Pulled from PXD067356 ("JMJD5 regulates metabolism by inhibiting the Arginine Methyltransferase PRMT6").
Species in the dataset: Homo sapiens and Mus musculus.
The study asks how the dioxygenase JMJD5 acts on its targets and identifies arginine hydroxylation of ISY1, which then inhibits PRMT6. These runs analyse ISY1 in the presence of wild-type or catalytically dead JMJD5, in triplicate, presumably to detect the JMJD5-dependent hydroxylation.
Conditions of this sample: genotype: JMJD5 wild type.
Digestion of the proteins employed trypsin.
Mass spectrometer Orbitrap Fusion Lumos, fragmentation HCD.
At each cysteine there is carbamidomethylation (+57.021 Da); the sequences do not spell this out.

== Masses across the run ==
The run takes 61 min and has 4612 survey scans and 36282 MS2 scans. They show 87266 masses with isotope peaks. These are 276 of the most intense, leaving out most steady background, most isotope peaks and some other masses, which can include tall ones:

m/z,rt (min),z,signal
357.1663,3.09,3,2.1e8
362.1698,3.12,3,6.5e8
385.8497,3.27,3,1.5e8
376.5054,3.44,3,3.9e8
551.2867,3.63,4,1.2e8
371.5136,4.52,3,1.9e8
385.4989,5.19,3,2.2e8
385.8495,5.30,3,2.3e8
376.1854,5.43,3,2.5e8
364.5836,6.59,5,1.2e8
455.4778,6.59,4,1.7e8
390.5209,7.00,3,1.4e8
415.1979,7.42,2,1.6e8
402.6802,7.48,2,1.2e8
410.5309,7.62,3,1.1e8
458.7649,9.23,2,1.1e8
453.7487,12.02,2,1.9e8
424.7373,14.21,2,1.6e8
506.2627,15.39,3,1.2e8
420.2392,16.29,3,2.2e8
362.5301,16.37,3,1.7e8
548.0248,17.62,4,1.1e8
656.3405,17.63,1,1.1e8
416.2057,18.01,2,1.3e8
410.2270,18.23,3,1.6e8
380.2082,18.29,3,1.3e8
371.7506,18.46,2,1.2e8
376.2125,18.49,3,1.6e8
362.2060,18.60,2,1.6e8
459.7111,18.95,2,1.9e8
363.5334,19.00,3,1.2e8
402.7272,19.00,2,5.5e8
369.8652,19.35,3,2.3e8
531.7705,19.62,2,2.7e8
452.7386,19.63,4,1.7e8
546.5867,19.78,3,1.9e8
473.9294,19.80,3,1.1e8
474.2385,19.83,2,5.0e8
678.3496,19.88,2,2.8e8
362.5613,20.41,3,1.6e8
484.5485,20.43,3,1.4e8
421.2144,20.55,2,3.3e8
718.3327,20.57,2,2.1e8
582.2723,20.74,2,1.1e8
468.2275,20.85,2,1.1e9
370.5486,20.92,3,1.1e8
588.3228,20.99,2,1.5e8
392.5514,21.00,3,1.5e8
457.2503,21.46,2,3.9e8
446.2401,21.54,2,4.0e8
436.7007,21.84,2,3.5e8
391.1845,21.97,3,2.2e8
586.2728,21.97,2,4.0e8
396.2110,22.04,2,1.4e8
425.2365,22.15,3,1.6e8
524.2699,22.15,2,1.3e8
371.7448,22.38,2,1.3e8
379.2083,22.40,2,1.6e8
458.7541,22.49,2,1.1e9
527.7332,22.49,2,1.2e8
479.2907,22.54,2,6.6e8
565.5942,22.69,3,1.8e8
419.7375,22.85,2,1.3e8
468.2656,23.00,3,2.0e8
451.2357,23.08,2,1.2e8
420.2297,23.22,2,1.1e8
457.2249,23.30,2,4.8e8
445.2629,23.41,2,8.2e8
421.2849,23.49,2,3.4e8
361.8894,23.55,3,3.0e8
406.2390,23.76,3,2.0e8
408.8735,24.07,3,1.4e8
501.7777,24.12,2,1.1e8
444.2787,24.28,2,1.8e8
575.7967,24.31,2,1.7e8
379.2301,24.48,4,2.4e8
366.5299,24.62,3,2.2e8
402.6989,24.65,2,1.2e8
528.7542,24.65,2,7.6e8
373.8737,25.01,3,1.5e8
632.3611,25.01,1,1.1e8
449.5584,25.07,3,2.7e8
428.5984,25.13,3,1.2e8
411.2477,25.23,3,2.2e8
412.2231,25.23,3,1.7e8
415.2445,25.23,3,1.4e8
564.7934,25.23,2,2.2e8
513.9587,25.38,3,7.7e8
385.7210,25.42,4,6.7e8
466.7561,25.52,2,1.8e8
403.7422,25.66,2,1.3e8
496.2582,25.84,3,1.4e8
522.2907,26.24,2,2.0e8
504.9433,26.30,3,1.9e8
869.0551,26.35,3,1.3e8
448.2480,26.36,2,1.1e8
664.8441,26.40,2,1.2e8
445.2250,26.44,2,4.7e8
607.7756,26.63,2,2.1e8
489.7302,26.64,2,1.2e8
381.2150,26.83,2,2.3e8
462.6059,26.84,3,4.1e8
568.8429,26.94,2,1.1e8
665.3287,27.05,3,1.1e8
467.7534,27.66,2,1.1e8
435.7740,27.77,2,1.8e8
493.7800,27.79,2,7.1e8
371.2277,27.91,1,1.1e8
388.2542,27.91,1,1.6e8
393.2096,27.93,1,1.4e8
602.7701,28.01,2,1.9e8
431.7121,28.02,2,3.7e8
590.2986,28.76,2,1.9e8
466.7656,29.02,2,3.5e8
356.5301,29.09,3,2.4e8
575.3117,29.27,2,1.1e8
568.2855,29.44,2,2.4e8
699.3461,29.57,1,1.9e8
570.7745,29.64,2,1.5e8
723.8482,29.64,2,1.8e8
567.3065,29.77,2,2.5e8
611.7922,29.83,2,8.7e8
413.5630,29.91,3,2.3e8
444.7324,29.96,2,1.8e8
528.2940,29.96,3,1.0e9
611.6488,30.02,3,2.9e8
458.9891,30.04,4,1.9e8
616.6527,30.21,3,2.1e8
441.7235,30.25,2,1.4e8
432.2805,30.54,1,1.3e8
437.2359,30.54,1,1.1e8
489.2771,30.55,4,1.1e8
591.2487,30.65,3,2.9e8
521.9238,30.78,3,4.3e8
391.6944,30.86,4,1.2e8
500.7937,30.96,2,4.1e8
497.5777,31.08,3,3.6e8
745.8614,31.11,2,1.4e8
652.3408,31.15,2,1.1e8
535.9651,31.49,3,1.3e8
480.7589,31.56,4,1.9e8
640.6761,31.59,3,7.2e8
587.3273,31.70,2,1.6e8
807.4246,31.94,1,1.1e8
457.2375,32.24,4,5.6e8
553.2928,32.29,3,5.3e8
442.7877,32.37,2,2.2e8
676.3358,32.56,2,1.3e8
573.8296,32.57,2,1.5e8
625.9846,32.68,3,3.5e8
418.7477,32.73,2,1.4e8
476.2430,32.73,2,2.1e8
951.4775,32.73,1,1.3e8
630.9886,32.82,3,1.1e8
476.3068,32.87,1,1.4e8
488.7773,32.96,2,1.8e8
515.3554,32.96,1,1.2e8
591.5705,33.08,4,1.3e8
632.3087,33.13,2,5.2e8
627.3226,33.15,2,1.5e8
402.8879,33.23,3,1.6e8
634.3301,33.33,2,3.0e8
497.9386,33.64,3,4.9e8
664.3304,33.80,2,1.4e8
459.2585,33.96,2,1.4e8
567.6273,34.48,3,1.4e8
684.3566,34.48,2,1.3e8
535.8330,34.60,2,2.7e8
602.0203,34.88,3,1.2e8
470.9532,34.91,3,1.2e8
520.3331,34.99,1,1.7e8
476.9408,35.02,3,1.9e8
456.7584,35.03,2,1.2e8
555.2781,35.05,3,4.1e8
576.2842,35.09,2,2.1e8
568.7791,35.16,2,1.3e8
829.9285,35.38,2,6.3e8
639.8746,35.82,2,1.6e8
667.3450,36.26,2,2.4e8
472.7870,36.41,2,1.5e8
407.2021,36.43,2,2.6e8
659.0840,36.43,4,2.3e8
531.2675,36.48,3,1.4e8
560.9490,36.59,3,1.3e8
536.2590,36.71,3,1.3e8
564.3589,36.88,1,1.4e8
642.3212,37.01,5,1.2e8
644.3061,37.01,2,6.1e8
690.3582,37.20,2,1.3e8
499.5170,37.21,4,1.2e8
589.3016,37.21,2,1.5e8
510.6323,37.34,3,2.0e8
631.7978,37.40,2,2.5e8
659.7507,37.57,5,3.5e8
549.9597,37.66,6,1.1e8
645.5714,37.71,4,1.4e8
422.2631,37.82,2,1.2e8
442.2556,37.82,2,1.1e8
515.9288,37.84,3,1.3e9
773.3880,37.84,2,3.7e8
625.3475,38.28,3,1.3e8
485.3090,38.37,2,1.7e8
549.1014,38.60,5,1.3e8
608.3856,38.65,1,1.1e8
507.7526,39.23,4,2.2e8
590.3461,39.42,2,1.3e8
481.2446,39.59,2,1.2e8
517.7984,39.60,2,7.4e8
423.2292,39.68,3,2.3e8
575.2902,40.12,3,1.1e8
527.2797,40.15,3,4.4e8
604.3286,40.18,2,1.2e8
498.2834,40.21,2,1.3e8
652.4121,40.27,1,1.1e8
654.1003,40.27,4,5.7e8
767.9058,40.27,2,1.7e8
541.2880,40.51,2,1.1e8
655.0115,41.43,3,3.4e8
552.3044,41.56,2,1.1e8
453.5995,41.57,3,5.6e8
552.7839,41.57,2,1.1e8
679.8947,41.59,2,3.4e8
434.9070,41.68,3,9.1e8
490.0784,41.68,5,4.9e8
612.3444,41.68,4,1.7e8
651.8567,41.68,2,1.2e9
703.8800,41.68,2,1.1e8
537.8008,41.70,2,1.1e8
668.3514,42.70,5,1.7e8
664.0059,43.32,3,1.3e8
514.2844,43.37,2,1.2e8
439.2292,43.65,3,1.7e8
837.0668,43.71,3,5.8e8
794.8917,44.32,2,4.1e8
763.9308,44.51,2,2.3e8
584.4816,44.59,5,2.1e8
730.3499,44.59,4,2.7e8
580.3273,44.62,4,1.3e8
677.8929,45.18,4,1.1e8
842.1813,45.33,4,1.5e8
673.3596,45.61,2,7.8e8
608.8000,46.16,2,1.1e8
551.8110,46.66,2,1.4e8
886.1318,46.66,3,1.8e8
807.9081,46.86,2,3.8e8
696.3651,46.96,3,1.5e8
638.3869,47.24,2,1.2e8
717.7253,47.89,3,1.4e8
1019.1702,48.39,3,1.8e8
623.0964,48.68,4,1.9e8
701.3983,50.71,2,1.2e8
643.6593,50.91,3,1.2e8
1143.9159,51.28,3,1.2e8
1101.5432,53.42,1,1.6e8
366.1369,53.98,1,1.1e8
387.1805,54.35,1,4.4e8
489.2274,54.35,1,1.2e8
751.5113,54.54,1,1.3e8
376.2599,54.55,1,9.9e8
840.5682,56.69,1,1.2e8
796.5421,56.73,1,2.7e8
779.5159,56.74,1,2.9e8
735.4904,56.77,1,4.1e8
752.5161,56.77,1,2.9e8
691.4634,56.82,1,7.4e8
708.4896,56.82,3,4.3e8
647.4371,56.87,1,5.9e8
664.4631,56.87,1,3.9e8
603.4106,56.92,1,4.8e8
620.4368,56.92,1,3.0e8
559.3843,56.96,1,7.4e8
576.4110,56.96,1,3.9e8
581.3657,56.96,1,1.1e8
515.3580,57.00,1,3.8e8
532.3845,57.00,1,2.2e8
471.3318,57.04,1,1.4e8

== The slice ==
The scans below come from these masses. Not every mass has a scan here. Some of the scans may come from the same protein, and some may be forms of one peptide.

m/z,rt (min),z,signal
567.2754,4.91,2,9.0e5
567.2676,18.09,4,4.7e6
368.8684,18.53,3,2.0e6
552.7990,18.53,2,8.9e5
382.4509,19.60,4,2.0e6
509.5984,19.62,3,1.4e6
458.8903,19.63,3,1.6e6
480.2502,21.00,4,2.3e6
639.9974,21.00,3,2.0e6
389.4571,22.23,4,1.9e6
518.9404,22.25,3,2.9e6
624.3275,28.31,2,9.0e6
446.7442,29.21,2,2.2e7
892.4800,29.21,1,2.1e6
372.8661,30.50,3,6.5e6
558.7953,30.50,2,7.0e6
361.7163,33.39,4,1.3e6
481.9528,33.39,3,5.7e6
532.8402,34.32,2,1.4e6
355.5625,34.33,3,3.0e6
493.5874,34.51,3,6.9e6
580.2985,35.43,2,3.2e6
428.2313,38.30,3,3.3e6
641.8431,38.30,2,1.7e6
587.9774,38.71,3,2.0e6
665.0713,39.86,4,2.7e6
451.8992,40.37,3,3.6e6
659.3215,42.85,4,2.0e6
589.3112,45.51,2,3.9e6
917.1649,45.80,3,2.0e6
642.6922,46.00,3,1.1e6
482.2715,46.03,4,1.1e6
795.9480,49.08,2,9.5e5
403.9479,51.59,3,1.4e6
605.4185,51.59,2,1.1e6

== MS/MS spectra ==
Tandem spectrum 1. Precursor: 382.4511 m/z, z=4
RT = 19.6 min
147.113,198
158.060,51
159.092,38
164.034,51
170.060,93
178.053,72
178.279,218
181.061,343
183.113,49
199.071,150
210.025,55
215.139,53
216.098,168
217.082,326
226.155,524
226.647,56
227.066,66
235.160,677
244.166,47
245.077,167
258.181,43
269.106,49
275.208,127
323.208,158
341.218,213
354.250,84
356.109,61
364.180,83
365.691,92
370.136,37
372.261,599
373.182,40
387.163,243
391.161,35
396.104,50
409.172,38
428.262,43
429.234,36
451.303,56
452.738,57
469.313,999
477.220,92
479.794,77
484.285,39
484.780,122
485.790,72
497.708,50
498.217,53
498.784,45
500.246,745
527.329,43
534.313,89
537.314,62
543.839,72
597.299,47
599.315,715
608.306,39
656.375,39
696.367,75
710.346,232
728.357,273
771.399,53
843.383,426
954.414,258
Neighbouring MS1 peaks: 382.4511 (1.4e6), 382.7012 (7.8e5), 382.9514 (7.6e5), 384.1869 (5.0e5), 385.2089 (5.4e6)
Explained peaks: y1 +K at 147.113; y2 +K at 275.208; y3 +P at 372.261; y4 +P at 469.313; y4++ at 235.160; y8++ at 484.780; y9++ +V at 534.313; b2 +SQ at 216.098; y2-NH3 at 258.181; y3-H2O at 354.250; y4-H2O at 451.303; y4-NH3++ at 226.647; b2-NH3 at 199.071; int PPK at 323.208; int RDD at 387.163; int VLRD at 484.285; int LRDD at 500.246
Proposed peptides:
1. SQDEVLRDDPPKK 99%

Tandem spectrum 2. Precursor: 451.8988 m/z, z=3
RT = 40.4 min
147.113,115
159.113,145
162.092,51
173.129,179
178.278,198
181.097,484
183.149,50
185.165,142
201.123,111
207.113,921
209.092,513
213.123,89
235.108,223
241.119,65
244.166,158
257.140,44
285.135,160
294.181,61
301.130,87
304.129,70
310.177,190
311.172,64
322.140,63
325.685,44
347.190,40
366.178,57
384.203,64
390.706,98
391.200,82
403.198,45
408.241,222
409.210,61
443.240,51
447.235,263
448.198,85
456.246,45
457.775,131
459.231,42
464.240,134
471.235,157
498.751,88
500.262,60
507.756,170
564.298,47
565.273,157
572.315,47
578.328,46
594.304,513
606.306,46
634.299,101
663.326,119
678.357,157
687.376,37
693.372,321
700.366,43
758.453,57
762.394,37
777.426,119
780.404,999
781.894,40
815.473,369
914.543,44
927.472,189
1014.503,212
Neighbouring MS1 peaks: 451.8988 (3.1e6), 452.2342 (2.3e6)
Explained peaks: y1 +K at 147.113; y2 +Y at 310.177; y3 +H at 447.235; y4 +F at 594.304; y5 +V at 693.372; y5++ at 347.190; y6 +S at 780.404; y6++ at 390.706; y7 +F at 927.472; y7++ at 464.240; y8 +S at 1014.503; y8++ at 507.756; y9++ +L at 564.298; y6-H2O at 762.394; y8-H2O++ at 498.751; b2-H2O at 209.092; b4-H2O at 409.210; int LS-CO at 173.129; int LS at 201.123; int SF-CO at 207.113; int SF at 235.108; int FH-CO at 257.140; int FH at 285.135; int HY at 301.130; int SFS-H2O at 304.129; int SFS at 322.140; int VFH at 384.203; int FHY at 448.198; int SVFH at 471.235
Proposed peptides:
1. EPLSFSVFHYK 99%

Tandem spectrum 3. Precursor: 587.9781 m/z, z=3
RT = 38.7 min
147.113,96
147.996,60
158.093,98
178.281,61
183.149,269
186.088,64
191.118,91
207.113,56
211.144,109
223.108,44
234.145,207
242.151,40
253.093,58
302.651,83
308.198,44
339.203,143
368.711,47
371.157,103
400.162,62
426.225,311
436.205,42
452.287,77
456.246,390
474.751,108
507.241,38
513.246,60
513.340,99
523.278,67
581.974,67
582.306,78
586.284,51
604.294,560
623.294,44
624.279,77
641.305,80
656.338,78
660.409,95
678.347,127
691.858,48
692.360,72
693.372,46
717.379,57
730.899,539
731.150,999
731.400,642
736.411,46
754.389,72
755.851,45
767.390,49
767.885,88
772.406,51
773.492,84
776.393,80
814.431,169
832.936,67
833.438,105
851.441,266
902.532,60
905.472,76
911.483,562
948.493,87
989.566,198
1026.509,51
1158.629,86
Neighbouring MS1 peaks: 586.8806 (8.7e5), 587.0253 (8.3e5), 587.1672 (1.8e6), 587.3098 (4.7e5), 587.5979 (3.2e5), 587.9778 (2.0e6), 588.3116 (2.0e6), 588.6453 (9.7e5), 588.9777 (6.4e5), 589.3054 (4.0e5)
Explained peaks: y1 +K at 147.113; y2 +S at 234.145; y4 +SD at 436.205; y5 +A at 507.241; y6 +P at 604.294; y6++ at 302.651; y7 +L at 717.379; y8 +P at 814.431; y9 +P at 911.483; y9++ at 456.246; y10 +D at 1026.509; y14++ at 776.393; y15++ +L at 832.936; b2 +PL at 211.144; b3 +Q at 339.203; b4 +I at 452.287; b6 +FH at 736.411; b6++ at 368.711; b7 +D at 851.441; b7++ at 426.225; b8 +P at 948.493; b8++ at 474.751; b9++ +P at 523.278; b10 +L at 1158.629; y6-H2O at 586.284; y14-H2O++ at 767.390; y14-NH3++ at 767.885; b7-H2O at 833.438; a2 at 183.149; p-H2O+++ at 581.974; p-NH3+++ at 582.306; int LQ at 242.151; int HD at 253.093; int PPL at 308.198; int PASD at 371.157; int FHD at 400.162; int IFHD at 513.246
Proposed peptides:
1. PLQIFHDPPLPASDSK 99%

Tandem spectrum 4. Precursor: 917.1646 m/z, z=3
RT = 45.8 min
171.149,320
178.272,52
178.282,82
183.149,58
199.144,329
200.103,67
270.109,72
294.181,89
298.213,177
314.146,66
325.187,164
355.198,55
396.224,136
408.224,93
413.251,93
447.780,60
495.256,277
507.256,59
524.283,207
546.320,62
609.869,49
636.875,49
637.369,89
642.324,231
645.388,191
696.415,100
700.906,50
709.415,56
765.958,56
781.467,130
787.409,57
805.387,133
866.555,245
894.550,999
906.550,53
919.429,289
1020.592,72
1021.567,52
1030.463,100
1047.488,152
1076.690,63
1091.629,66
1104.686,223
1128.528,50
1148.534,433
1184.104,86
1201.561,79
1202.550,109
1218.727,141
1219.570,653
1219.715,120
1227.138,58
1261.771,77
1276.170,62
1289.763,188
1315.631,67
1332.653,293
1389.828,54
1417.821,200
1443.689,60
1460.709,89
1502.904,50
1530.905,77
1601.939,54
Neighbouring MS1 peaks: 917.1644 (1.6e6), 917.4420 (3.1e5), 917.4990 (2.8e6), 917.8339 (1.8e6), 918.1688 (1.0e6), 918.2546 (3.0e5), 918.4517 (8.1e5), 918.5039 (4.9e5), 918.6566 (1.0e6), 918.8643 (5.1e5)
Explained peaks: y2 +FK at 294.181; y3 +N at 408.224; y4 +S at 495.256; y5 +F at 642.324; y6 +Y at 805.387; y7 +N at 919.429; y8 +Q at 1047.488; y9 +T at 1148.534; y10 +A at 1219.570; y11 +I at 1332.653; y12 +Q at 1460.709; y22++ at 1276.170; b2 +VV at 199.144; b3 +V at 298.213; b7 at 781.467; b8 +L at 894.550; b8++ at 447.780; b10 +PL at 1104.686; b11 +N at 1218.727; b11++ at 609.869; b12 +A at 1289.763; b12++ at 645.388; b13 +Q at 1417.821; b13++ at 709.415; b14 +I at 1530.905; b14++ at 765.958; b15 +A at 1601.939; y8-NH3 at 1030.463; y10-H2O at 1201.561; y10-NH3 at 1202.550; y11-NH3 at 1315.631; y12-NH3 at 1443.689; b12-NH3++ at 636.875; b13-NH3++ at 700.906; a2 at 171.149; a8 at 866.555; a10 at 1076.690; a12 at 1261.771; a13 at 1389.828; a14 at 1502.904; int AQ at 200.103; int NAQ at 314.146; int NLP at 325.187; int PLNA at 396.224; int PLNAQ at 524.283; int PLNAQI at 637.369
Proposed peptides:
1. VVVVNRNLPLNAQIATQNYFSNFK 99%

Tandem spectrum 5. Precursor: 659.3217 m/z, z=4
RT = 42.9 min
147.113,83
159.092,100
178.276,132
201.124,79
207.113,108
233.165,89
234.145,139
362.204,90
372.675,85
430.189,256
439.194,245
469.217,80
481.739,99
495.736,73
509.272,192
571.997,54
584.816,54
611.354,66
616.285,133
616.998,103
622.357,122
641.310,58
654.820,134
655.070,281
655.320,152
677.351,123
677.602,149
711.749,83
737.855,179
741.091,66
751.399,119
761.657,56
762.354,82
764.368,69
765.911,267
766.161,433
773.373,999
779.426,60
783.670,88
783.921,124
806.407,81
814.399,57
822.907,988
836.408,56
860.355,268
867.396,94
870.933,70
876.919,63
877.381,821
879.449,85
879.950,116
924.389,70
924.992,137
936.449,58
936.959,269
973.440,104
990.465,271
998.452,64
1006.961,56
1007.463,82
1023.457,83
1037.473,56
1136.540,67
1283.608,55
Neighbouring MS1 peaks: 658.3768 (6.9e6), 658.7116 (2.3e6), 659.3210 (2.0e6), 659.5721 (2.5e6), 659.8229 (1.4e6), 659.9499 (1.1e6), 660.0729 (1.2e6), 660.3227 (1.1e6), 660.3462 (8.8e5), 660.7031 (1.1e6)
Explained peaks: y1 +K at 147.113; y2 +S at 234.145; y3 +Q at 362.204; y4 +F at 509.272; y5 +I at 622.357; y6 +E at 751.399; y12++ at 737.855; y13++ +A at 773.373; y14++ +V at 822.907; y15++ +I at 879.449; y16++ +D at 936.959; b6 at 762.354; b7 +D at 877.381; b7++ at 439.194; b8 +I at 990.465; b8++ at 495.736; b15++ at 876.919; b17++ +ME at 1006.961; y13-H2O++ at 764.368; y14-NH3++ at 814.399; y15-NH3++ at 870.933; b4-NH3 at 469.217; b5-NH3 at 616.285; b6-H2O++ at 372.675; b7-NH3 at 860.355; b7-H2O++ at 430.189; b8-NH3 at 973.440; b17-NH3++ at 998.452; p-H2O++++ at 654.820; p-NH3++++ at 655.070; p-NH3++++ M+1 at 655.320; y15++ M+1 at 879.950; b17++ M+1 at 1007.463
Proposed peptides:
1. QSRNFEDIVAERYGSMEIFQSK 99%

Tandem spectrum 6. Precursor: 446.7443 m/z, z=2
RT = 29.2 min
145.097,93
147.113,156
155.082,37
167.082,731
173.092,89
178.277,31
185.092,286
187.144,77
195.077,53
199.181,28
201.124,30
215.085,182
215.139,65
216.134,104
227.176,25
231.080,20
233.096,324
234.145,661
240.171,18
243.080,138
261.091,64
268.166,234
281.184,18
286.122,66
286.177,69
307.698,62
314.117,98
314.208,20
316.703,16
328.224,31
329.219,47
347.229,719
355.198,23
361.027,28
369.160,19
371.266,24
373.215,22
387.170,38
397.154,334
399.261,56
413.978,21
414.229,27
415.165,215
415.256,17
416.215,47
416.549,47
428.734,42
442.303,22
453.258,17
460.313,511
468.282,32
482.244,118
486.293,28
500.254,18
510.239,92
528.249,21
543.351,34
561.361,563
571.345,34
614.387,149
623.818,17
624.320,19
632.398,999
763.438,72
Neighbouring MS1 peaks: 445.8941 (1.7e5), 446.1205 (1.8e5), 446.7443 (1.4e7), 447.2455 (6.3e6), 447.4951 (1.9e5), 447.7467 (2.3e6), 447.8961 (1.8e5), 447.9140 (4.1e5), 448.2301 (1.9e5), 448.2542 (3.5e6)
Explained peaks: y1 +K at 147.113; y2 +S at 234.145; y3 +L at 347.229; y4 +I at 460.313; y5 +T at 561.361; y5++ at 281.184; y6 +A at 632.398; y6++ at 316.703; y7 +M at 763.438; b2 +EM at 261.091; y2-H2O at 216.134; y3-H2O at 329.219; y4-H2O at 442.303; y5-H2O at 543.351; y6-H2O at 614.387; y6-H2O++ at 307.698; y7-H2O++ at 373.215; b2-H2O at 243.080; b3-H2O at 314.117; b4-H2O at 415.165; b5-H2O at 528.249; a2 at 233.096; int AT-CO at 145.097; int AT-H2O at 155.082; int AT at 173.092; int TI-CO at 187.144; int IL-CO at 199.181; int LS at 201.124; int TI at 215.139; int IL at 227.176; int ATI-H2O at 268.166; int ATI at 286.177; int ILS at 314.208; int TIL at 328.224; int ATIL at 399.261; int TILS at 415.256
Proposed peptides:
1. EMATILSK 99%

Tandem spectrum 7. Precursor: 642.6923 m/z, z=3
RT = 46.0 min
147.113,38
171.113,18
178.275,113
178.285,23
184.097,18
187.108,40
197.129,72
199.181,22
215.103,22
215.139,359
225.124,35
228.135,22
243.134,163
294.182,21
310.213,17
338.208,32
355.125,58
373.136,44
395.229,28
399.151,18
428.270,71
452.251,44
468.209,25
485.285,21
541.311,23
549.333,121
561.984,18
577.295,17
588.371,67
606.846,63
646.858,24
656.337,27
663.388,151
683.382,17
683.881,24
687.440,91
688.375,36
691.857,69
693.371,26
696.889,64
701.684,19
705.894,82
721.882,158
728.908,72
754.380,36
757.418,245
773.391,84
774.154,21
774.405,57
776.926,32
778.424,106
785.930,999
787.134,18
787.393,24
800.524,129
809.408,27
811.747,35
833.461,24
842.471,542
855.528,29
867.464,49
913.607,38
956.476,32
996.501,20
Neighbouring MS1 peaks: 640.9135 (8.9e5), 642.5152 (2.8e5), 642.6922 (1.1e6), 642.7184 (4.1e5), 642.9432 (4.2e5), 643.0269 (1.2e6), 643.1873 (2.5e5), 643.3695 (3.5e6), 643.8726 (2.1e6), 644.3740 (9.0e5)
Explained peaks: y1 +K at 147.113; y6 at 855.528; y6++ at 428.270; y8++ +IE at 549.333; y9++ +D at 606.846; y10++ +L at 663.388; y11++ +M at 728.908; y12++ +G at 757.418; y13++ +G at 785.930; y14++ +I at 842.471; y14+++ at 561.984; b2 +EI at 243.134; y13-H2O++ at 776.926; y14-H2O++ at 833.461; b2-H2O at 225.124; b3-H2O at 338.208; b4-H2O at 395.229; b5-H2O at 452.251; a2 at 215.139; int IG at 171.113; int IGG at 228.135
Proposed peptides:
1. EIIGGMLDIEPRLWRK 85%
2. EIIGGMLDLEPRLWRK 10%
The sequence fits with Ile and with Leu.
Likely interfering peptide: EDQILVSLAGLK, charge 2, m/z 643.37; its peaks: b3 at 373.136; y6 at 588.371; y7 at 687.440; y8 at 800.524; y9 at 913.607

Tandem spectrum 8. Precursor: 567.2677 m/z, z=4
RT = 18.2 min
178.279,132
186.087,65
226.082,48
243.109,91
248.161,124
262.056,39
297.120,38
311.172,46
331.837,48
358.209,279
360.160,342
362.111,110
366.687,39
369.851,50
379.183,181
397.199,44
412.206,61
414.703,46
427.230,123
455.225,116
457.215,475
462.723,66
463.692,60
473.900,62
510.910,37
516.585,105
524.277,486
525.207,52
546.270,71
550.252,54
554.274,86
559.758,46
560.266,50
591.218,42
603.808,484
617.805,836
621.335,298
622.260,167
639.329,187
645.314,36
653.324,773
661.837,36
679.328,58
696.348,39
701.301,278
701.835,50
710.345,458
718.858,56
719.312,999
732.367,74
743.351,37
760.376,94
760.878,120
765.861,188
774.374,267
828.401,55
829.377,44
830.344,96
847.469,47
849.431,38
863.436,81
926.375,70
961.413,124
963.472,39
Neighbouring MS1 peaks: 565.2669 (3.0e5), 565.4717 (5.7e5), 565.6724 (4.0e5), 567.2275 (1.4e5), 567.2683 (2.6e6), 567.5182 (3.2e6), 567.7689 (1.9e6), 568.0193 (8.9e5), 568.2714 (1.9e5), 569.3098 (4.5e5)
Explained peaks: -
Proposed peptides: unassigned

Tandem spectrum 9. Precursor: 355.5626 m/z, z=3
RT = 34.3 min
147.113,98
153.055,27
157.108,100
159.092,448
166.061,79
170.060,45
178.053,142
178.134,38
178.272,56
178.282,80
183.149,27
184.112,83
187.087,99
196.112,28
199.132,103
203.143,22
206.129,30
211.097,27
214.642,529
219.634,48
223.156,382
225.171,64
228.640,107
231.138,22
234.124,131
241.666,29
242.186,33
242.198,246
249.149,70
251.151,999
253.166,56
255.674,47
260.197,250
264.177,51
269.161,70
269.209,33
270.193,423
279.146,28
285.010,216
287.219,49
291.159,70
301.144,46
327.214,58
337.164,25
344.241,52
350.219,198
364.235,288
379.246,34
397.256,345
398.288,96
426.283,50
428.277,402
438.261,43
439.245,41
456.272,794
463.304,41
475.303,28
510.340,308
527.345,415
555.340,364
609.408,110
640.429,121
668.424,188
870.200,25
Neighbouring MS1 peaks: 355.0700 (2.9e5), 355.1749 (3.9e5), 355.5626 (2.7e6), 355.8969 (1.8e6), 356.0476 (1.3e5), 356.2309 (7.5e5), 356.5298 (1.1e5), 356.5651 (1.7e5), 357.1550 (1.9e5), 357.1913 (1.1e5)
Explained peaks: y1 +K at 147.113; y2 +L at 260.197; y3 +H at 397.256; y3++ at 199.132; y4 +L at 510.340; y4++ at 255.674; y5 +V at 609.408; b2 +RL at 270.193; b3 +W at 456.272; b3++ at 228.640; b4 +V at 555.340; b5 +L at 668.424; y2-H2O at 242.186; y3-H2O at 379.246; b2-NH3 at 253.166; b3-H2O at 438.261; b3-NH3 at 439.245; b3-H2O++ at 219.634; a2 at 242.198; a3 at 428.277; a4 at 527.345; a5 at 640.429; int LH-CO at 223.156; int LH at 251.151; int VLH at 350.219; int LHL at 364.235; int VLHL at 463.304; imm. W at 159.092
Proposed peptides:
1. RLWVLHLK 99%

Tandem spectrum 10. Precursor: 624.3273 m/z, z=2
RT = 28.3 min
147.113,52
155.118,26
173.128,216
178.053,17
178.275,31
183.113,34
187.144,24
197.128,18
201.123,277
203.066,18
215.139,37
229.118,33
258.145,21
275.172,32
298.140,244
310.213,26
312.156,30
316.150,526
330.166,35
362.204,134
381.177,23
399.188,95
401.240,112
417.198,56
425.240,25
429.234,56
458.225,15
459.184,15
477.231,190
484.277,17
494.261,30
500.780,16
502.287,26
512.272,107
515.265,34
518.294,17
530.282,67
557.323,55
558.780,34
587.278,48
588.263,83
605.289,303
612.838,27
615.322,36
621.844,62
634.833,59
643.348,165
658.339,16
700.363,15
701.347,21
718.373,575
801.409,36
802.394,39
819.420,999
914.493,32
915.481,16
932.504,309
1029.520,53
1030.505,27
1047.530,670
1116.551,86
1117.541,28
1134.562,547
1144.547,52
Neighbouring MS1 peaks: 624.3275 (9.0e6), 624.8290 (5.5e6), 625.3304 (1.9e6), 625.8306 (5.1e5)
Explained peaks: y1 +K at 147.113; y2 +Q at 275.172; y3 +S at 362.204; y4 +D at 477.231; y5 +Q at 605.289; y6 +L at 718.373; y7 +T at 819.420; y8 +L at 932.504; y9 +D at 1047.530; y10 +S at 1134.562; b2 +LS at 201.123; b3 +D at 316.150; b4 +L at 429.234; b5 +T at 530.282; y2-NH3 at 258.145; y5-H2O at 587.278; y5-NH3 at 588.263; y6-H2O at 700.363; y6-NH3 at 701.347; y7-H2O at 801.409; y7-NH3 at 802.394; y8-H2O at 914.493; y8-NH3 at 915.481; y9-H2O at 1029.520; y9-NH3 at 1030.505; y9-H2O++ at 515.265; y10-H2O at 1116.551; y10-NH3 at 1117.541; y10-H2O++ at 558.780; b2-H2O at 183.113; b3-H2O at 298.140; b5-H2O at 512.272; a2 at 173.128; a4 at 401.240; a5 at 502.287; p-H2O++ at 615.322; int LT-CO at 187.144; int LT-H2O at 197.128; int SD at 203.066; int LT at 215.139; int DL at 229.118; int DLT-H2O at 312.156; int DLT at 330.166; int SDLT at 417.198; int TLQD at 458.225; int QDSQ at 459.184
Proposed peptides:
1. LSDLTLQDSQK 99%

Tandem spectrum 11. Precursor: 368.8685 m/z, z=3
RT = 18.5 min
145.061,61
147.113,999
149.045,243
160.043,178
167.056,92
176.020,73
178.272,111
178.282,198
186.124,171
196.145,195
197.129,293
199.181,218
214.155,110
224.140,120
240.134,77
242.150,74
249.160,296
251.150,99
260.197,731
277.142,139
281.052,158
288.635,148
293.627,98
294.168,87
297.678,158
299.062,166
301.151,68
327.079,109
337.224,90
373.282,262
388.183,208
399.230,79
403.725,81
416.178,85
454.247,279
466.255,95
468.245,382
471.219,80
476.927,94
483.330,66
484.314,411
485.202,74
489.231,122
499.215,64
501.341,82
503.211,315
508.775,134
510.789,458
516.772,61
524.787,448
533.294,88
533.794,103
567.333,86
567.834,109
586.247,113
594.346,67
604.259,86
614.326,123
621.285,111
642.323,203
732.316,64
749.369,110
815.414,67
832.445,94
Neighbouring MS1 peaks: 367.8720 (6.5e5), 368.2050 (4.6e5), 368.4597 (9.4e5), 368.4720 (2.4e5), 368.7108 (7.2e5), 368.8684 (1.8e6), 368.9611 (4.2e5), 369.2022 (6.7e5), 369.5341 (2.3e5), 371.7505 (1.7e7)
Explained peaks: y1 +K at 147.113; y2 +I at 260.197; y3 +I at 373.282; y4 +Q at 501.341; y7 +DDT at 832.445; b2 +SG at 145.061; b4 +KD at 388.183; b5 +D at 503.211; b6 +T at 604.259; b7 +Q at 732.316; y4-H2O at 483.330; y4-NH3 at 484.314; y7-NH3 at 815.414; b5-H2O at 485.202; b6-H2O at 586.247; b6-H2O++ at 293.627; int GKD at 301.151; int GKDD at 416.178
Proposed peptides:
1. SGKDDTQIIK 99%

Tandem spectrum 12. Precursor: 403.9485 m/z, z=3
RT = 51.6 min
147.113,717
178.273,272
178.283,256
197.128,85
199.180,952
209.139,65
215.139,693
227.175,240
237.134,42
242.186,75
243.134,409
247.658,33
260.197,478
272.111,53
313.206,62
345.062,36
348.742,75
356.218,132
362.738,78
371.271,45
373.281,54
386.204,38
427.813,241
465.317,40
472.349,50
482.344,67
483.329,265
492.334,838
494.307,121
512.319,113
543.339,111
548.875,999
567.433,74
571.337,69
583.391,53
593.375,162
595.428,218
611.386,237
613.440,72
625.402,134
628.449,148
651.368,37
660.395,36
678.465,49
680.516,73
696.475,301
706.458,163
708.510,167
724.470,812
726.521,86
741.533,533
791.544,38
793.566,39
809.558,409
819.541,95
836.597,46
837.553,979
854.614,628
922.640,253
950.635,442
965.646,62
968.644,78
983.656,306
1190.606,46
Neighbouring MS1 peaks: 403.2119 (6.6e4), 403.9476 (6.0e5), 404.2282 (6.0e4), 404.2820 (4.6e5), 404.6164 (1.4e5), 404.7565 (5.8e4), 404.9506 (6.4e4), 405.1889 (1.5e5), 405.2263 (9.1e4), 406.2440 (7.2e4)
Explained peaks: y1 +K at 147.113; y2 +L at 260.197; y3 +I at 373.281; y4 +V at 472.349; y5 +R at 628.449; y6 +I at 741.533; y6++ at 371.271; y7 +I at 854.614; y7++ at 427.813; y8 +E at 983.656; y8++ at 492.334; y9++ +L at 548.875; b2 +IL at 227.175; b3 +E at 356.218; b7 at 837.553; b8 +I at 950.635; y2-H2O at 242.186; y8-H2O at 965.646; y8-H2O++ at 483.329; b7-H2O at 819.541; a2 at 199.180; a7 at 809.558; a8 at 922.640; int LE-CO at 215.139; int LE at 243.134; int IIRV at 482.344; int EIIR at 512.319
Proposed peptides:
1. ILEIIRVILK 99%

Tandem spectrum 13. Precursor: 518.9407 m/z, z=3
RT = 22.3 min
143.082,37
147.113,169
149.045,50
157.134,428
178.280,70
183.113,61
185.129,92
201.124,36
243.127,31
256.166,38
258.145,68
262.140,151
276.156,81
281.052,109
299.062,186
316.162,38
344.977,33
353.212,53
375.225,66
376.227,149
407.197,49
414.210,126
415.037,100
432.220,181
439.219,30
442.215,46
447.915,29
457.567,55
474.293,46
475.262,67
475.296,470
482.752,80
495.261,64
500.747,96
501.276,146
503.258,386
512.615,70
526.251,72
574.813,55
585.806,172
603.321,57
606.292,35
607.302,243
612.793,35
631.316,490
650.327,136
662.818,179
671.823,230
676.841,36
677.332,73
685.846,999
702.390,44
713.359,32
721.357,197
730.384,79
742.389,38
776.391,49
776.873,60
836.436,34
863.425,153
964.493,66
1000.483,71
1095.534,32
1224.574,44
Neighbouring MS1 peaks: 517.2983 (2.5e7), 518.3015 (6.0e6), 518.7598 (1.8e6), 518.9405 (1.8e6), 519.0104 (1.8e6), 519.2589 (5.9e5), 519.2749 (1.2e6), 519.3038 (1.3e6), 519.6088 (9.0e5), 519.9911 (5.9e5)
Explained peaks: y1 +K at 147.113; y2 +E at 276.156; y3 +M at 407.197; y5 +AQ at 606.292; y6 +A at 677.332; y10++ at 585.806; y11++ +E at 650.327; y12++ +A at 685.846; y12+++ at 457.567; y13++ +I at 742.389; y13+++ at 495.261; b2 +AI at 185.129; b3 +A at 256.166; b9++ at 475.262; b11++ +AQ at 574.813; y2-H2O at 258.145; y12-H2O++ at 676.841; a2 at 157.134
Proposed peptides:
1. AIAEHRSLAAQMEK 99%
Likely interfering peptide: RTSSAQVEGGVHSLHSYEK, charge 4, m/z 518.76; its peaks: b4 at 432.220; y3 at 439.219; b5 at 503.258; y4 at 526.251; b6 at 631.316; b7 at 730.384; y6 at 776.391; y7 at 863.425; y8 at 1000.483

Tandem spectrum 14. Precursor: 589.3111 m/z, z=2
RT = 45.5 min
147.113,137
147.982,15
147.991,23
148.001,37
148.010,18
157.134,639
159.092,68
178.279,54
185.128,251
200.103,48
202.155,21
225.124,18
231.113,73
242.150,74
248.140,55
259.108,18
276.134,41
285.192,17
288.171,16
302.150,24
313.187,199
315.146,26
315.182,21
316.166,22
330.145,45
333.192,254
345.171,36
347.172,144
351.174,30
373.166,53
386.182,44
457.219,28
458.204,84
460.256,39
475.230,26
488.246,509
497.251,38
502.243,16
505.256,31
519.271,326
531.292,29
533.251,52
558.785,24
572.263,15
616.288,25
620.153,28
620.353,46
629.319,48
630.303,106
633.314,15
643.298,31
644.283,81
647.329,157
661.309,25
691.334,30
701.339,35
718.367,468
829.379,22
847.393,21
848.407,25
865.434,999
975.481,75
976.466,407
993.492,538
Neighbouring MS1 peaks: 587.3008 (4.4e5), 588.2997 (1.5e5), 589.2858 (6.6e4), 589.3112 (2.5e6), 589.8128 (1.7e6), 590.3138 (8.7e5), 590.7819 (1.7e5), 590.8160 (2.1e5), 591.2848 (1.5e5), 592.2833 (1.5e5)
Explained peaks: y1 +K at 147.113; y2 +W at 333.192; y3 +W at 519.271; y4 +Q at 647.329; y5 +A at 718.367; y6 +F at 865.434; y7 +Q at 993.492; y7++ at 497.251; b2 +AL at 185.128; b3 +Q at 313.187; b4 +F at 460.256; b5 +A at 531.292; y2-H2O at 315.182; y2-NH3 at 316.166; y3-NH3 at 502.243; y4-H2O at 629.319; y4-NH3 at 630.303; y5-NH3 at 701.339; y5-NH3++ at 351.174; y6-NH3 at 848.407; y7-NH3 at 976.466; a2 at 157.134; a3 at 285.192; int AQ at 200.103; int LQ at 242.150; int QF-CO at 248.140; int QF at 276.134; int QW at 315.146; int WW-CO at 345.171; int QFA at 347.172; int WW at 373.166; int AQW at 386.182; int QFAQ at 475.230; int FAQW at 533.251; int AQWW at 572.263; imm. W at 159.092
Proposed peptides:
1. ALQFAQWWK 99%

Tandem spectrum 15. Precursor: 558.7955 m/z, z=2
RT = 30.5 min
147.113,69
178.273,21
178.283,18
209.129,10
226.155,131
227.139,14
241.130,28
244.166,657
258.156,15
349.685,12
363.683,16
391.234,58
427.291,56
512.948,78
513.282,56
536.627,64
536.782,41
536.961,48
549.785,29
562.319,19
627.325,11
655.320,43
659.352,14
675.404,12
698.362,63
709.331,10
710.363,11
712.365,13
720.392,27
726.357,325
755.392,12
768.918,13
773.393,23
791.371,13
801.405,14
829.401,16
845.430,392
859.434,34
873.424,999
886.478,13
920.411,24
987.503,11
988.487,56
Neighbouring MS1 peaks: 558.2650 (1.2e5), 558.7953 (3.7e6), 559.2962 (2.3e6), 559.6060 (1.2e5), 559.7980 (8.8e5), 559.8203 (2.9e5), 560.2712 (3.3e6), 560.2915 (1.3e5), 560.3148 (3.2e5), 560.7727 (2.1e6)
Explained peaks: y1 +K at 147.113; y2 +P at 244.166; y3 +F at 391.234; y6 +SYA at 712.365; y7 +F at 859.434; b2 +TR at 258.156; b5 +FSY at 655.320; b6 +A at 726.357; b6++ at 363.683; b7 +F at 873.424; y2-H2O at 226.155; y2-NH3 at 227.139; b2-NH3 at 241.130; b6-NH3 at 709.331; a5 at 627.325; a6 at 698.362; a7 at 845.430; p-H2O++ at 549.785
Proposed peptides:
1. TRFSYAFPK 99%

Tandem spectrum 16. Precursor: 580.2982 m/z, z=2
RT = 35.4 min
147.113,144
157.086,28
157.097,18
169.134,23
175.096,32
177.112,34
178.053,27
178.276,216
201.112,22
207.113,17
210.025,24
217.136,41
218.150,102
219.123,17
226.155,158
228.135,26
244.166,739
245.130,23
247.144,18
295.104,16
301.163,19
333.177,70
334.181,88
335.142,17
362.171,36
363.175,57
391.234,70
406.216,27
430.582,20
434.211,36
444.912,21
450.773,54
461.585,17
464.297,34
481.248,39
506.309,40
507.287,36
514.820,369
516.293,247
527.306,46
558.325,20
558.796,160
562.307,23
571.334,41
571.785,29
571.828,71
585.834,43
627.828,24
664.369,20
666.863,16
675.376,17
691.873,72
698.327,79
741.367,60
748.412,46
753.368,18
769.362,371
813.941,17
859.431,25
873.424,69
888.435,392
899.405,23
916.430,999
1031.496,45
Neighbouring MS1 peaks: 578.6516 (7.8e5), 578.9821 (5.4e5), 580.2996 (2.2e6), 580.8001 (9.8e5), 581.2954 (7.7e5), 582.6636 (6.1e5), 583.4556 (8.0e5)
Relative to scan 15, this peptide measures about 43.01 Da heavier. Recurring here: scan 15's y1, y2, y3 and y7. Shifted by that mass: that scan's b2 to 301.163, b5 to 698.327, b6 to 769.362, b7 to 916.430.
Explained peaks: y1 +K at 147.113; y2 +P at 244.166; y3 +F at 391.234; y7 at 859.431; b2 +(carb)-TR at 301.163; b5 +FSY at 698.327; b6 +A at 769.362; b7 +F at 916.430; y2-H2O at 226.155; b7-NH3 at 899.405; a6 at 741.367; a7 at 888.435; p-NH3++ at 571.785; int FP at 245.130
Proposed peptides:
1. (carb)-TRFSYAFPK 70%

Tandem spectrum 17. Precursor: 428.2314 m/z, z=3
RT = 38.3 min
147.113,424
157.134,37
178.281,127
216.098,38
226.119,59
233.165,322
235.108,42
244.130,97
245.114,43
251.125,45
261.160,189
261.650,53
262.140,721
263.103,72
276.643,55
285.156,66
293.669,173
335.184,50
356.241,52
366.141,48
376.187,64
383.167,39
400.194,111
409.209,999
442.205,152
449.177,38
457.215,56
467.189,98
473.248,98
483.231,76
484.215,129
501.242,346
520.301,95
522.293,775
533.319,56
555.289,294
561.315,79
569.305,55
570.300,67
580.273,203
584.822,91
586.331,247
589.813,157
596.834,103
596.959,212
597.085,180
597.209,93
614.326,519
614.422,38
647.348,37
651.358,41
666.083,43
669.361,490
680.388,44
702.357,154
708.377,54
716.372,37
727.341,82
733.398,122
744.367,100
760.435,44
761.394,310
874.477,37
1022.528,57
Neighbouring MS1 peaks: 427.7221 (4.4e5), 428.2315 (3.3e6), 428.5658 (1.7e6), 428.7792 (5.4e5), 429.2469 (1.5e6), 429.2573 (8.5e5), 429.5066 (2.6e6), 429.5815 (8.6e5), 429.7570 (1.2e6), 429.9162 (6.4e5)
Explained peaks: y1 +K at 147.113; y2 +D at 262.140; y3 +F at 409.209; y4 +L at 522.293; y4++ at 261.650; y5 +F at 669.361; y5++ at 335.184; y8++ +RTL at 520.301; y9++ +E at 584.822; b3 +NER at 400.194; b4 +T at 501.242; b4++ at 251.125; b5 +L at 614.326; b6 +F at 761.394; b7 +L at 874.477; y2-H2O at 244.130; y2-NH3 at 245.114; b3-NH3 at 383.167; b4-H2O at 483.231; b4-NH3 at 484.215; b6-NH3 at 744.367; a2 at 216.098; a4 at 473.248; a5 at 586.331; a6 at 733.398; int LF-CO at 233.165; int FD-CO at 235.108; int LF at 261.160; int FD at 263.103; int LFD at 376.187
Proposed peptides:
1. NERTLFLFDK 99%

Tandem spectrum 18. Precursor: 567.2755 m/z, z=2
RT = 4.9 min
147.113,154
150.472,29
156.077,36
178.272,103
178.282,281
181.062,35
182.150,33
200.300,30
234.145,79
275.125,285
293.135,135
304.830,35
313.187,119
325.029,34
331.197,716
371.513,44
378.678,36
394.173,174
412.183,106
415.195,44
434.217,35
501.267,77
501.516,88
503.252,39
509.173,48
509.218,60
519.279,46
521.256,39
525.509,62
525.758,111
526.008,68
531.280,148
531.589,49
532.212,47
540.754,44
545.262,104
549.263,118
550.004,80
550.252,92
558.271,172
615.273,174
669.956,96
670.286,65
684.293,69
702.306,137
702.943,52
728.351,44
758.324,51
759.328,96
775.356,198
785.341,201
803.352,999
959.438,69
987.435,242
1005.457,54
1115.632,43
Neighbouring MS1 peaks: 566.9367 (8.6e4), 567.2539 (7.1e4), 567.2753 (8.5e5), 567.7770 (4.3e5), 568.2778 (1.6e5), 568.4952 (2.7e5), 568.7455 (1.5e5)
Explained peaks: y1 +K at 147.113; y2 +S at 234.145; y3 +P at 331.197; y5 +ST at 519.279; b3 +REE at 415.195; b5 +AE at 615.273; b6 +S at 702.306; b7 +T at 803.352; b9 +PS at 987.435; y3-H2O at 313.187; y5-H2O at 501.267; y9-H2O at 959.438; b6-H2O at 684.293; b7-H2O at 785.341; a7 at 775.356; p-H2O++ at 558.271
Proposed peptides:
1. REEAESTPSK 99%

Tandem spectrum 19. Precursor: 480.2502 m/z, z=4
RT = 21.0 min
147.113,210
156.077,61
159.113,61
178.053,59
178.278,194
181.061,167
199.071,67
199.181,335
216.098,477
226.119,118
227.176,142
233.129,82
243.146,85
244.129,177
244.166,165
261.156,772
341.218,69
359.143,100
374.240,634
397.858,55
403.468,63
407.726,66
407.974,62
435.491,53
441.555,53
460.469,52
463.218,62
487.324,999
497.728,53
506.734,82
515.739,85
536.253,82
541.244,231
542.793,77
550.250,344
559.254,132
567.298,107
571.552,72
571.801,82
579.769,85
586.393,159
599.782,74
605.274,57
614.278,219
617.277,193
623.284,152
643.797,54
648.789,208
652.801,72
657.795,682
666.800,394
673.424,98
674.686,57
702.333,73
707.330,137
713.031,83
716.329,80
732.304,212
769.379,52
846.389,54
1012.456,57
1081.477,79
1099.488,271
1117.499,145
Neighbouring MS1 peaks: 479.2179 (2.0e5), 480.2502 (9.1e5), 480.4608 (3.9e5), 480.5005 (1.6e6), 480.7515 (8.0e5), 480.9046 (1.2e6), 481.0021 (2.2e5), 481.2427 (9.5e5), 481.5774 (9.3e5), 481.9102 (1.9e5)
Explained peaks: y1 +K at 147.113; y2 +N at 261.156; y3 +I at 374.240; y4 +L at 487.324; y4++ at 244.166; y5 +V at 586.393; y6 +S at 673.424; b2 +SQ at 216.098; b6 at 769.379; b9++ +SQS at 536.253; b10++ +S at 579.769; b11++ +S at 623.284; b12++ +S at 666.800; b13++ +V at 716.329; y2-H2O at 243.146; y2-NH3 at 244.129; b2-NH3 at 199.071; b11-H2O++ at 614.278; b12-H2O++ at 657.795; b13-H2O++ at 707.330; int LI-CO at 199.181; int QP at 226.119; int LI at 227.176; int LIN at 341.218
Proposed peptides:
1. SQPYHRSQSSSSVLINK 99%

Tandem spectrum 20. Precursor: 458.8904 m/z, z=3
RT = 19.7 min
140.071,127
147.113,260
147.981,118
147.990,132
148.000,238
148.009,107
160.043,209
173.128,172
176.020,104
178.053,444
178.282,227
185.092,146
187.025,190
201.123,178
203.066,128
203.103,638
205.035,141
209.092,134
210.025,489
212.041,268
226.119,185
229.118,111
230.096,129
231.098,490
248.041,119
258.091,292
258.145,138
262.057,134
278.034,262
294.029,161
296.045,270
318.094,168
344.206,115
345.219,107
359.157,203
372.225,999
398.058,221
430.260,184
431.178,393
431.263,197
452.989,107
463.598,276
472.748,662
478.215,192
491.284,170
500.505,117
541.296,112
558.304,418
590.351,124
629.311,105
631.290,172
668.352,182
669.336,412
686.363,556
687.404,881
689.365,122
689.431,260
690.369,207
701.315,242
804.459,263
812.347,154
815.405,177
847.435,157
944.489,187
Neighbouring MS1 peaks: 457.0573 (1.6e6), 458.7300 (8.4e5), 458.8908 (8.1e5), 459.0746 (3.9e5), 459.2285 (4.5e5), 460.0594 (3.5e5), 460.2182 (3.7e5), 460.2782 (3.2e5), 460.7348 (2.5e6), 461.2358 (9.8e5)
Explained peaks: y1 +K at 147.113; y4 +ESK at 491.284; y5 +V at 590.351; y6 +P at 687.404; y6++ at 344.206; y7 +C at 847.435; y8 +P at 944.489; y8++ at 472.748; y11++ +SDD at 631.290; b2 +LS at 201.123; b4 +DD at 431.178; a2 at 173.128; int SDD at 318.094; int PVESK at 541.296
Proposed peptides:
1. LSDDPCPVESKK 98%

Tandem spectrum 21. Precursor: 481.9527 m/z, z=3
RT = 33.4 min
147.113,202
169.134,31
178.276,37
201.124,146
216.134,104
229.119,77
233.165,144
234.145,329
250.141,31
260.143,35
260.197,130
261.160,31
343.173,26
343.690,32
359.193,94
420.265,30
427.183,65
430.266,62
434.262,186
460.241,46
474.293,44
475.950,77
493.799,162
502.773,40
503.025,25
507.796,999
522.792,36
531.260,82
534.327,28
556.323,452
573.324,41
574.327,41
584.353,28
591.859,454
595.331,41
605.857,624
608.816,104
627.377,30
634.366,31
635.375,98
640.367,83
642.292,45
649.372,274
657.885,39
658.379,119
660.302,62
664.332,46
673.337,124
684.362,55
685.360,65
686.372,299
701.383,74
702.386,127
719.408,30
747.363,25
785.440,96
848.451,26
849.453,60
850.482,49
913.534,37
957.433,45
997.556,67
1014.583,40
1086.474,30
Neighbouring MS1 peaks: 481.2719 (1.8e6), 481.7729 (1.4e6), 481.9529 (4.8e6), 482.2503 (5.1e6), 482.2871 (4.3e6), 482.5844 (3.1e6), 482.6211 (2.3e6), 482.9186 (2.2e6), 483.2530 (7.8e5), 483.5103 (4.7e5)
Explained peaks: y1 +K at 147.113; y2 +S at 234.145; y4 +PV at 430.266; y7 +AAF at 719.408; b3 +ARD at 343.173; b4++ +R at 250.141; b8++ at 434.262; b9 +F at 1014.583; b9++ at 507.796; b10++ +P at 556.323; b11++ +V at 605.857; b12++ +S at 649.372; y2-H2O at 216.134; y7-NH3 at 702.386; b5-NH3 at 595.331; b8-NH3 at 850.482; b9-NH3 at 997.556; b12-H2O++ at 640.367; p-H2O+++ at 475.950
Proposed peptides:
1. ARDRLLAAFPVSK 99%
Likely interfering peptide: VEGDMKVPDVDIK, charge 3, m/z 482.25; its peaks: b2 at 229.119; y2 at 260.197; y4 at 474.293; b6 at 660.302; y6 at 686.372; y7 at 785.440; y8 at 913.534

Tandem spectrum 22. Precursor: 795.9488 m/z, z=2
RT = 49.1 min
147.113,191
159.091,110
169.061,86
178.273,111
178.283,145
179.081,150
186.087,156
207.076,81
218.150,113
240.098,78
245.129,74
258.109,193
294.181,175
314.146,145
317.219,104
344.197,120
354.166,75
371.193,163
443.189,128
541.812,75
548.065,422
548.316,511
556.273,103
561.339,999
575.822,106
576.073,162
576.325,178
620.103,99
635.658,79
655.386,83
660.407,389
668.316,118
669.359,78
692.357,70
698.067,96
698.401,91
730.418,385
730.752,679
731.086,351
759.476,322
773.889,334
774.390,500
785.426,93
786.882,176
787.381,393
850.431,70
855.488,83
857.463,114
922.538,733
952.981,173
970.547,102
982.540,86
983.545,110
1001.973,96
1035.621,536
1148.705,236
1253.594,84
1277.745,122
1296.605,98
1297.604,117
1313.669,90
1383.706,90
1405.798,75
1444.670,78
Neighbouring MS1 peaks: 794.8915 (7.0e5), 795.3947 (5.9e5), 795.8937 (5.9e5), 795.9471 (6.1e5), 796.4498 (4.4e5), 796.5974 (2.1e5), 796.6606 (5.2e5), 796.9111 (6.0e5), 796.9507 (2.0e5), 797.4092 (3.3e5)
Explained peaks: y1 +K at 147.113; y2 +A at 218.150; y3 +V at 317.219; y5 +PF at 561.339; y6 +V at 660.407; y7 +V at 759.476; y8 +Y at 922.538; y9 +L at 1035.621; y10 +L at 1148.705; y11 +E at 1277.745; y12 +Q at 1405.798; b2 +GQ at 186.087; b3 +Q at 314.146; b4 +E at 443.189; b5 +L at 556.273; b6 +L at 669.359; b2-NH3 at 169.061; int VPF at 344.197; int QEL at 371.193
Proposed peptides:
1. GQQELLYVVPFVAK 99%

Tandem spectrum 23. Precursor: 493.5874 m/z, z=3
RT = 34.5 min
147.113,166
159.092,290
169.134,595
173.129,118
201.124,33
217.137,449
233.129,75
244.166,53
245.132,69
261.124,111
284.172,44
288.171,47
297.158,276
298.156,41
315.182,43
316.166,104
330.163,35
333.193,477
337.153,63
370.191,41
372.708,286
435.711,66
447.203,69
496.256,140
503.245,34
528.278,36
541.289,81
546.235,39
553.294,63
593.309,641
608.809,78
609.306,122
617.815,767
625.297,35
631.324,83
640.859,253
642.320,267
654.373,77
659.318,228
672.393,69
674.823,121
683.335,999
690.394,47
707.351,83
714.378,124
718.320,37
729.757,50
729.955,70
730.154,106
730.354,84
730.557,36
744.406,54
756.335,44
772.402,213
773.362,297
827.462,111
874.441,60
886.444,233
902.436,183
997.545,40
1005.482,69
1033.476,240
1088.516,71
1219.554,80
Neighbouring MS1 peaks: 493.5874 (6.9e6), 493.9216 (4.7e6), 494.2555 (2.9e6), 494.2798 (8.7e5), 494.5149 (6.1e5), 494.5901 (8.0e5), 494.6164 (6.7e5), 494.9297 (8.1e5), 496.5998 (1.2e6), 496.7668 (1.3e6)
Explained peaks: y1 +K at 147.113; y2 +W at 333.193; y3 +Y at 496.256; y4 +P at 593.309; y4++ at 297.158; y5 +N at 707.351; y8++ +REL at 553.294; y9++ +E at 617.815; y10++ +M at 683.335; b2 +LM at 245.132; b5 +ERE at 659.318; b5++ at 330.163; b6 +L at 772.402; b7 +N at 886.444; y2-H2O at 315.182; y2-NH3 at 316.166; y9-H2O++ at 608.809; y9-NH3++ at 609.306; y10-NH3++ at 674.823; a2 at 217.137; a5 at 631.324; a6 at 744.406; int PY-CO at 233.129; int PY at 261.124; int PYW at 447.203; int EREL at 528.278; int MERE at 546.235; imm. W at 159.092
Proposed peptides:
1. LMERELNPYWK 99%

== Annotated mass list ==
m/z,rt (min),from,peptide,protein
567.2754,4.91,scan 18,REEAESTPSK,PLEKHG1
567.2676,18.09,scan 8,unlabelled,-
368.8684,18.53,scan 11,SGKDDTQIIK,CWF19L2
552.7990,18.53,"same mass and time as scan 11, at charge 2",SGKDDTQIIK,CWF19L2
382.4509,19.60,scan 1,SQDEVLRDDPPKK,CWF19L2
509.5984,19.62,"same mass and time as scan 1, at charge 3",SQDEVLRDDPPKK,CWF19L2
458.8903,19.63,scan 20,LSDDPCPVESKK,MED14
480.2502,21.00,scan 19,SQPYHRSQSSSSVLINK,PLEKHG1
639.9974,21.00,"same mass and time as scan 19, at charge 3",SQPYHRSQSSSSVLINK,PLEKHG1
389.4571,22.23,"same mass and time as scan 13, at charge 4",AIAEHRSLAAQMEK,CWF19L2
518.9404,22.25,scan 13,AIAEHRSLAAQMEK,CWF19L2
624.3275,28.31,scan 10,LSDLTLQDSQK,PLEKHG1
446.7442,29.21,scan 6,EMATILSK,CCNC
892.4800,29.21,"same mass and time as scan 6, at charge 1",EMATILSK,CCNC
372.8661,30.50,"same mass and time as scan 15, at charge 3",TRFSYAFPK,CCNC
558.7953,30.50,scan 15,TRFSYAFPK,CCNC
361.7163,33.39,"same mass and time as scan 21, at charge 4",ARDRLLAAFPVSK,PLEKHG1
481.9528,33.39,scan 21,ARDRLLAAFPVSK,PLEKHG1
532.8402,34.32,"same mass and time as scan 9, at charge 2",RLWVLHLK,PLEKHG1
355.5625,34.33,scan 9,RLWVLHLK,PLEKHG1
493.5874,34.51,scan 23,LMERELNPYWK,CWF19L2
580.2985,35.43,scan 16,(carb)-TRFSYAFPK (uncertain),"CCNC, if the peptide is right"
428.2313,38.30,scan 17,NERTLFLFDK,PLEKHG1
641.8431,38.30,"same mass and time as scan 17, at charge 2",NERTLFLFDK,PLEKHG1
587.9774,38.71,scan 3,PLQIFHDPPLPASDSK,MED14
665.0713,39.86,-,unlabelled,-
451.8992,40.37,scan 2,EPLSFSVFHYK,PLEKHG1
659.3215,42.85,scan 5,QSRNFEDIVAERYGSMEIFQSK,CWF19L2
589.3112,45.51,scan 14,ALQFAQWWK,CWF19L2
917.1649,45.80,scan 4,VVVVNRNLPLNAQIATQNYFSNFK,PLEKHG1
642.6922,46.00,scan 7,EIIGGMLDIEPRLWRK,CWF19L2
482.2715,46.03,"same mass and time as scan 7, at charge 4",EIIGGMLDIEPRLWRK,CWF19L2
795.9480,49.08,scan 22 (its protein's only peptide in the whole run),GQQELLYVVPFVAK,CNOT1 (rests on one peptide)
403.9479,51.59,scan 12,ILEIIRVILK,CCNC
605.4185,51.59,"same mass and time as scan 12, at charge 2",ILEIIRVILK,CCNC

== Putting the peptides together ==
- Scans 1, 5, 7, 11, 13, 14 and 23: 7 peptides of CWF19-like protein 2 (CWF19L2, Q2TBE0). These scans cover residues 141-150, 193-203, 247-268, 454-466, 661-674, 848-863 and 876-884 of its 894 residues.
- Scans 2, 4, 9, 10, 17, 18, 19 and 21: 8 peptides of Pleckstrin homology domain-containing family G member 1 (PLEKHG1, Q9ULL1). These scans cover residues 337-346, 378-388, 405-412, 676-685, 853-865, 1175-1191 and 1237-1271 of its 1385 residues.
- Scans 3 and 20: 2 peptides of Mediator of RNA polymerase II transcription subunit 14 (MED14, O60244). These scans cover residues 369-384 and 616-627 of its 1454 residues.
- Scans 6, 12 and 15: 3 peptides of Cyclin-C (CCNC, P24863). These scans cover residues 118-126, 227-236 and 249-256 of its 283 residues. Scan 16 may belong here too.